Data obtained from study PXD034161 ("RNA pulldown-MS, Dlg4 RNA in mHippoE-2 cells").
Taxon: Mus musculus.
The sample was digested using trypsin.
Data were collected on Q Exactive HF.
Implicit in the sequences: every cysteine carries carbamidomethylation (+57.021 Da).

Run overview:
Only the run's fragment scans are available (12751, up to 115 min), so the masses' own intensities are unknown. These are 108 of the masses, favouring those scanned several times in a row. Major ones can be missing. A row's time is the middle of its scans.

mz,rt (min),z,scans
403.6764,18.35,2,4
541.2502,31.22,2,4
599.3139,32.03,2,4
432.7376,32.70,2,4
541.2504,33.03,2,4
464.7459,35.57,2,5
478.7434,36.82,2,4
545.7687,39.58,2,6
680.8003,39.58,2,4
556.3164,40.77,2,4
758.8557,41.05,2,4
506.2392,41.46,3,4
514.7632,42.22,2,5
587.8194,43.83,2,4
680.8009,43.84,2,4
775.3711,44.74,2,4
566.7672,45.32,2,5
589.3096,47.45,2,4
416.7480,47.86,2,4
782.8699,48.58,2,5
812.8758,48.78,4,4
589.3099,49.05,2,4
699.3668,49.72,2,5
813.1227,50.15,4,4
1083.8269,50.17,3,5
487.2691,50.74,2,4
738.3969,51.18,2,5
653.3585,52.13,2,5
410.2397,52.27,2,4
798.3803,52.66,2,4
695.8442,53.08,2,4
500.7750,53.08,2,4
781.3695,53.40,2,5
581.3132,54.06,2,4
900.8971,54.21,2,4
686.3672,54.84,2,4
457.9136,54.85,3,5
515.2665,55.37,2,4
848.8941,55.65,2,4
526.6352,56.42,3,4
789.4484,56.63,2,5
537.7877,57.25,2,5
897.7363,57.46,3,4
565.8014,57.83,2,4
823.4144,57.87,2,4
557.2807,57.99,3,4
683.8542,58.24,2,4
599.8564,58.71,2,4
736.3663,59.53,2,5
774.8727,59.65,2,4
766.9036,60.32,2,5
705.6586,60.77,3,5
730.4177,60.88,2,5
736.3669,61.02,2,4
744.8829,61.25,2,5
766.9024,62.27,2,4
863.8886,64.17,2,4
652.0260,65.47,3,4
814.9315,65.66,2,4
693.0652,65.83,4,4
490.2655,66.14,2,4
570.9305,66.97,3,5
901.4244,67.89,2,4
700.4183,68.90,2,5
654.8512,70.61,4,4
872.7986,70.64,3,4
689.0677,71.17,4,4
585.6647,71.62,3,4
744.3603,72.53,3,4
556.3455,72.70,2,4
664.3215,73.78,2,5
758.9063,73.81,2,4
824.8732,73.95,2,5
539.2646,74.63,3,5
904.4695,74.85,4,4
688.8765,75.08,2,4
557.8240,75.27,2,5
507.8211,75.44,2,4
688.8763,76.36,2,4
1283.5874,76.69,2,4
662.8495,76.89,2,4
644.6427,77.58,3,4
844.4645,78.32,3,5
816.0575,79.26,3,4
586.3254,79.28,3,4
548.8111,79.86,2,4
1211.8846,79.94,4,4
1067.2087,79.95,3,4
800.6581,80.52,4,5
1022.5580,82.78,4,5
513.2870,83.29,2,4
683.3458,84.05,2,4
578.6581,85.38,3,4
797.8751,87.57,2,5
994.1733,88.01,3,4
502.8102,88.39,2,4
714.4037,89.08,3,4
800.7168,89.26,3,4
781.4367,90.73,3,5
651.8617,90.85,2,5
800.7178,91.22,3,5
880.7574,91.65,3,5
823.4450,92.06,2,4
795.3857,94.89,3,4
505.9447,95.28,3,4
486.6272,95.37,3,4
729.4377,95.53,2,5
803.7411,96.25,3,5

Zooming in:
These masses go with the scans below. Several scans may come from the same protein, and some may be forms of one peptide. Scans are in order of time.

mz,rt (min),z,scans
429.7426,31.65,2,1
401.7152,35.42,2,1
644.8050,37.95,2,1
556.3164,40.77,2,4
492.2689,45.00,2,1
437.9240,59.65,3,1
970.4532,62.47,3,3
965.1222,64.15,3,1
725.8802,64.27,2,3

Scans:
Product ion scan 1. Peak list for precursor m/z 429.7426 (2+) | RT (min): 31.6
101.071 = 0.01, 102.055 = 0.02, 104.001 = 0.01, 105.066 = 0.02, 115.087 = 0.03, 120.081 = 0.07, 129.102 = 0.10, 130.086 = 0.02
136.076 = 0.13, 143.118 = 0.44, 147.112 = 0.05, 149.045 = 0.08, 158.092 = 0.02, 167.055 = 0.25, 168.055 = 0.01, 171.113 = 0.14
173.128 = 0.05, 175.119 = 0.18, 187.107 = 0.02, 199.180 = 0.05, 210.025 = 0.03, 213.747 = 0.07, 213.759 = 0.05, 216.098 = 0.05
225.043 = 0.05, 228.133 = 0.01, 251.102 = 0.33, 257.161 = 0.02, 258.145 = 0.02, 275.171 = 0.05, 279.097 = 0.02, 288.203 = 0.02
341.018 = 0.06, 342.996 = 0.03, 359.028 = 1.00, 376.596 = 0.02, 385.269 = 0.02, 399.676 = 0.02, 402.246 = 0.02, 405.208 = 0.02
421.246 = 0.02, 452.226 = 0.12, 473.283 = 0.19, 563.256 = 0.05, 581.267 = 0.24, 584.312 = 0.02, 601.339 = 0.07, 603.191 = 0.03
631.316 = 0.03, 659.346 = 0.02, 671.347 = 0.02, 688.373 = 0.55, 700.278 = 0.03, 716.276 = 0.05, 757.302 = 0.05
Marked peaks: {"y1": 175.119, "y2": 288.203, "y3": 402.246, "y4": 473.283, "y5": 601.339, "y6": 688.373, "b2": 171.113, "b3": 258.145, "y1-NH3": 158.092, "y5-NH3": 584.312, "y6-NH3": 671.347, "a2": 143.118, "Q immonium": 101.071}
Proposed peptides:
1. AVSQANIR - very high, 99%

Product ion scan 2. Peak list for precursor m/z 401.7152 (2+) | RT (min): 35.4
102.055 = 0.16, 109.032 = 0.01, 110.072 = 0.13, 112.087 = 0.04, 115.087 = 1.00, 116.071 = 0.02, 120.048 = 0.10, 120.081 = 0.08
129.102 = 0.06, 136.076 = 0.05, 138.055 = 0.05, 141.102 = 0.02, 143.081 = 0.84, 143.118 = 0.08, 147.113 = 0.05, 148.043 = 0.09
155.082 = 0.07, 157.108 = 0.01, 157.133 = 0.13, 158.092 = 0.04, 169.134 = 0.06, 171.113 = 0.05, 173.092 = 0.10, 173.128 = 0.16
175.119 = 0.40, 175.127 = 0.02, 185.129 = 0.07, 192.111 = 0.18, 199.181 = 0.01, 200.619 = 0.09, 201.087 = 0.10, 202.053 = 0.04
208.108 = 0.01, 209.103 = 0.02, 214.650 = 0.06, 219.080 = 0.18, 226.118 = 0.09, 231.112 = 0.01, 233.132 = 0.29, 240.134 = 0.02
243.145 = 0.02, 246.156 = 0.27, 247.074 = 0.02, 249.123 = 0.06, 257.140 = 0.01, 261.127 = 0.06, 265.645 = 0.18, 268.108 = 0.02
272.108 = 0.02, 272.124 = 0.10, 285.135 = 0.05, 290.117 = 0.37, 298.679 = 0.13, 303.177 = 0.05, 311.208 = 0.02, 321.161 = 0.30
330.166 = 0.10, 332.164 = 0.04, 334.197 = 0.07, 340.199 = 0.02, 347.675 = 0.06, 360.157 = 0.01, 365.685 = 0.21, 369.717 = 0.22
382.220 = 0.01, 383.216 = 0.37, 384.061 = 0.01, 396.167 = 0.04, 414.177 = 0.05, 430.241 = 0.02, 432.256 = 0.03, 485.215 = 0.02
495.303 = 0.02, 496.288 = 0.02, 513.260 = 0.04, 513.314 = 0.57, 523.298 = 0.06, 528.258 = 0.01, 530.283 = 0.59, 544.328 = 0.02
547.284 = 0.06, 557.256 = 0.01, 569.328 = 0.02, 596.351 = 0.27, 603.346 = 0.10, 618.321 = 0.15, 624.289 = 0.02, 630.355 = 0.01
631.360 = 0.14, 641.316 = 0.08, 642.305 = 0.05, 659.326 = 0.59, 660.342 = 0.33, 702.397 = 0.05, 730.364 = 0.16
Marked peaks: {"y1": 175.119, "y2": 246.156, "y3": 303.177, "y4^2": 200.619, "y5": 513.314, "b2": 143.081, "b3": 290.117, "y1-H2O": 157.108, "y1-NH3": 158.092, "y4-H2O": 382.220, "y5-NH3": 496.288, "y6-CH4SO": 596.351, "b3-CH4SO": 226.118, "b3-H2O": 272.108, "a2": 115.087, "p-CH4SO^2": 369.717, "AM(ox)L internal": 332.164, "R-NH3 immonium": 112.087}
Proposed peptides:
1. AAM(ox)LPGAR - very high, 99%

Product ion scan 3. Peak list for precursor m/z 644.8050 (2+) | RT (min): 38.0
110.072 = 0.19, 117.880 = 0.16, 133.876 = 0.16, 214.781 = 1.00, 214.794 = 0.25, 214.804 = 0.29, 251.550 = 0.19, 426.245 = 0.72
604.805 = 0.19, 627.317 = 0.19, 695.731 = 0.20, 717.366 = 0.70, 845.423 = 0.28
Marked peaks: {"y4": 426.245, "y7": 717.366, "y8": 845.423}
Proposed peptides:
1. TGGGGNQGSFPGPR - low, 60%

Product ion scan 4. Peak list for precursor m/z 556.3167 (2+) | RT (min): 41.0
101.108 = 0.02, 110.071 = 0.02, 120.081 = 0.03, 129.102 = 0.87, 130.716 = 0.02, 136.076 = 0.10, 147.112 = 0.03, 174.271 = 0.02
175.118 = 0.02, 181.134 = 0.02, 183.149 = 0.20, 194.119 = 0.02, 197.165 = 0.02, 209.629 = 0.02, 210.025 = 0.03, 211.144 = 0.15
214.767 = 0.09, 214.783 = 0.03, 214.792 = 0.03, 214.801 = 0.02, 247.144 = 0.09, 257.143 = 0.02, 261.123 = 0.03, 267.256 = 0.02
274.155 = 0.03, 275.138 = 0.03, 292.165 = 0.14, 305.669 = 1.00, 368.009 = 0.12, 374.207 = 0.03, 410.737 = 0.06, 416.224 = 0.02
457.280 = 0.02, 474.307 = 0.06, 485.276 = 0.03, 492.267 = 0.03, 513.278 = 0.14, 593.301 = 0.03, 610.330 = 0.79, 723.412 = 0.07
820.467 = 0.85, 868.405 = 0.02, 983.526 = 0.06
Marked peaks: {"y1": 175.118, "y4": 416.224, "y5": 513.278, "y5^2": 257.143, "y6": 610.330, "y6^2": 305.669, "y7": 723.412, "y8": 820.467, "y8^2": 410.737, "y9": 983.526, "y9^2": 492.267, "b2": 292.165, "y6-NH3": 593.301, "b2-H2O": 274.155, "b2-NH3": 275.138, "b4-NH3": 485.276, "a1": 101.108, "PL-CO internal": 183.149, "PL internal": 211.144, "YP internal": 261.123, "YPL internal": 374.207, "Y immonium": 136.076}
Proposed peptides:
1. KYPLPPPSGR - very high, 99%

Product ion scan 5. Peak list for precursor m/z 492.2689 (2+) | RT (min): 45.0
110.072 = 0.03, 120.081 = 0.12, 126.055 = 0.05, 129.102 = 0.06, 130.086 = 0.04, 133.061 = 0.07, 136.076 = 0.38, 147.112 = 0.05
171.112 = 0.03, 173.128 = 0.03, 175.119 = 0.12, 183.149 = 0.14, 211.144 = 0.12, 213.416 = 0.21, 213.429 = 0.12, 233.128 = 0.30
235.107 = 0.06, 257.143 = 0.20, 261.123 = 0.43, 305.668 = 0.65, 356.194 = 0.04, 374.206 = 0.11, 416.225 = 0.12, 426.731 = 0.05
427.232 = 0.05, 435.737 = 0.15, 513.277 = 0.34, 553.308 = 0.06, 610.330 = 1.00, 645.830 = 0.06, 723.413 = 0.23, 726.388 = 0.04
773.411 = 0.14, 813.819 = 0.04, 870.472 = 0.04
Compared with scan 4, the neutral mass is about 128.10 Da lighter. Recurring here: scan 4's y1, y4, y5, y5^2, y6, y6^2 and y7.
Marked peaks: {"y1": 175.119, "y4": 416.225, "y5": 513.277, "y5^2": 257.143, "y6": 610.330, "y6^2": 305.668, "y7": 723.413, "b2": 261.123, "b3": 374.206, "b3-H2O": 356.194, "a2": 233.128, "PL-CO internal": 183.149, "PL internal": 211.144, "Y immonium": 136.076}
Proposed peptides:
1. YPLPPPSGR - very high, 99%

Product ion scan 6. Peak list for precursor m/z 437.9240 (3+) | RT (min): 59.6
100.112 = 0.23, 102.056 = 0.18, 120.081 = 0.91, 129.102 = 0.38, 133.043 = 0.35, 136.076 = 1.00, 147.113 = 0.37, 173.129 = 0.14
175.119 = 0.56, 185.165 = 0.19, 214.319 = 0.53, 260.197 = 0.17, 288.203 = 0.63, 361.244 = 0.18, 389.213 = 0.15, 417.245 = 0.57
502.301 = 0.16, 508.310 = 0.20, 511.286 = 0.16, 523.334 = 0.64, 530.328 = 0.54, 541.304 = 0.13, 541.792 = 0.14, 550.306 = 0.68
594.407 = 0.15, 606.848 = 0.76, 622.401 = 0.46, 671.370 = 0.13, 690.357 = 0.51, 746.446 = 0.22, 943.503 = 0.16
Marked peaks: {"y1": 175.119, "y2": 288.203, "y3": 417.245, "y4": 530.328, "y5": 690.357, "y8": 943.503, "y9^2": 550.306, "y10^2": 606.848, "b5": 523.334, "b6": 622.401, "y9-H2O^2": 541.304, "y9-NH3^2": 541.792, "a2": 185.165, "a6": 594.407, "E immonium": 102.056, "C(cam) immonium": 133.043}
Proposed peptides:
1. VIRPGVCLELR - very high, 99%

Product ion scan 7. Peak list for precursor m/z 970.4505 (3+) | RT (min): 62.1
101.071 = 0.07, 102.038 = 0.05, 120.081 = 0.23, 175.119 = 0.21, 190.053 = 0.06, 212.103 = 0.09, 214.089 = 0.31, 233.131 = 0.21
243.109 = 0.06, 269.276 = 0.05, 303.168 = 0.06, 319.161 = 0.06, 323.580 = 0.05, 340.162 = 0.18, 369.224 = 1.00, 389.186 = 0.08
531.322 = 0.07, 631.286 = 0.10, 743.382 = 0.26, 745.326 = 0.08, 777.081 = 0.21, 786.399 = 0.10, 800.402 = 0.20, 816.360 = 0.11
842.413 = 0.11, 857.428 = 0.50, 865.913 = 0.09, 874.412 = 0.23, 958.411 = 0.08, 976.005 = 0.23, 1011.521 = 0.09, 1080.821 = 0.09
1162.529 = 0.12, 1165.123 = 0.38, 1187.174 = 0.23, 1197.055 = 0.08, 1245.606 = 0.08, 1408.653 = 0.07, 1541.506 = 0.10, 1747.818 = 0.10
Marked peaks: {"y1": 175.119, "y3": 369.224, "y7": 743.382, "y8": 800.402, "y9": 857.428, "y12": 1245.606, "y13": 1408.653, "y16": 1747.818, "y16^2": 874.412, "b3": 389.186, "b5": 631.286, "b6": 745.326, "b7": 816.360, "b10": 1162.529, "y16-CH4SO^2": 842.413, "a2": 233.131, "PN internal": 212.103, "QN internal": 243.109, "QPN internal": 340.162, "Q immonium": 101.071, "F immonium": 120.081}
Proposed peptides:
1. M(ox)IQNQNAAFQPNQYQM(ox)LGGPGGYPPR - high, 90%

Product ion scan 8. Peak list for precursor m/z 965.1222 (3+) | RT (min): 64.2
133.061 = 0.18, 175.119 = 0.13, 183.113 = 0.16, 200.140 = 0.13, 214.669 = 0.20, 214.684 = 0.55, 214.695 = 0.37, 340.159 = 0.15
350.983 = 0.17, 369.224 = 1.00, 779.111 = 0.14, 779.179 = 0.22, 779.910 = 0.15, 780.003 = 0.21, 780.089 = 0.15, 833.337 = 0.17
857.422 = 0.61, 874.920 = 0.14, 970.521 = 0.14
Marked peaks: {"y1": 175.119, "y3": 369.224, "y9": 857.422, "y10": 970.521, "QPN internal": 340.159}
Proposed peptides:
1. MIQNQNAAFQPNQYQM(ox)LGGPGGYPPR - low, 50%
2. M(ox)IQNQNAAFQPNQYQMLGGPGGYPPR - very low, 10%

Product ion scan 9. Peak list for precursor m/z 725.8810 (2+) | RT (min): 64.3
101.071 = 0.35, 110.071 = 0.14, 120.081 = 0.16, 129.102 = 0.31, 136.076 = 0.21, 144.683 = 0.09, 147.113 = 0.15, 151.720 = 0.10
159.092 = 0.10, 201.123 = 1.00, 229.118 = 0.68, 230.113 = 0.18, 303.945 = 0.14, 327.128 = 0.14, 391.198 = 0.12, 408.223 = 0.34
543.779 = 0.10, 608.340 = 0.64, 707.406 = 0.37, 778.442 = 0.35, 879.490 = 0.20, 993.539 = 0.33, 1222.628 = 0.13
Marked peaks: {"y1": 147.113, "y3": 408.223, "y5": 608.340, "y6": 707.406, "y7": 778.442, "y8": 879.490, "y9": 993.539, "y11": 1222.628, "b2": 229.118, "y1-H2O": 129.102, "y3-NH3": 391.198, "a2": 201.123, "TQ internal": 230.113, "Q immonium": 101.071, "F immonium": 120.081}
Proposed peptides:
1. DLTQNTAVSINFK - very high, 99%

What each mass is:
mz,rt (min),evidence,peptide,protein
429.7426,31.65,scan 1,AVSQANIR,Ctc1
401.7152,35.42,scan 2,AAM(ox)LPGAR,Xrn2
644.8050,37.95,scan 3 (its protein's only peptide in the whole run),TGGGGNQGSFPGPR (uncertain),"Lzts3, if the peptide is right (rests on one peptide)"
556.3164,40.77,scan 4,KYPLPPPSGR,Xrn2
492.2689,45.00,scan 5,YPLPPPSGR,Xrn2
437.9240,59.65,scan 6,VIRPGVCLELR,Ctc1
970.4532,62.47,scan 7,M(ox)IQNQNAAFQPNQYQM(ox)LGGPGGYPPR,Xrn2
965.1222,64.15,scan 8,MIQNQNAAFQPNQYQM(ox)LGGPGGYPPR (only a guess),"Xrn2, if the peptide is right"
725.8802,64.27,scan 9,DLTQNTAVSINFK,Xrn2

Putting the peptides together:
- Scans 1 and 6: 2 peptides of CST complex subunit CTC1 (Ctc1, Q5SUQ9). These scans cover residues 392-402 and 1062-1069 of its 1212 residues.
- Scans 2, 4, 5, 7 and 9: 5 peptides of 5'-3' exoribonuclease 2 (Xrn2, Q9DBR1). These scans cover residues 744-756, 768-775, 896-921 and 938-947 of its 951 residues. Scan 8 may belong here too.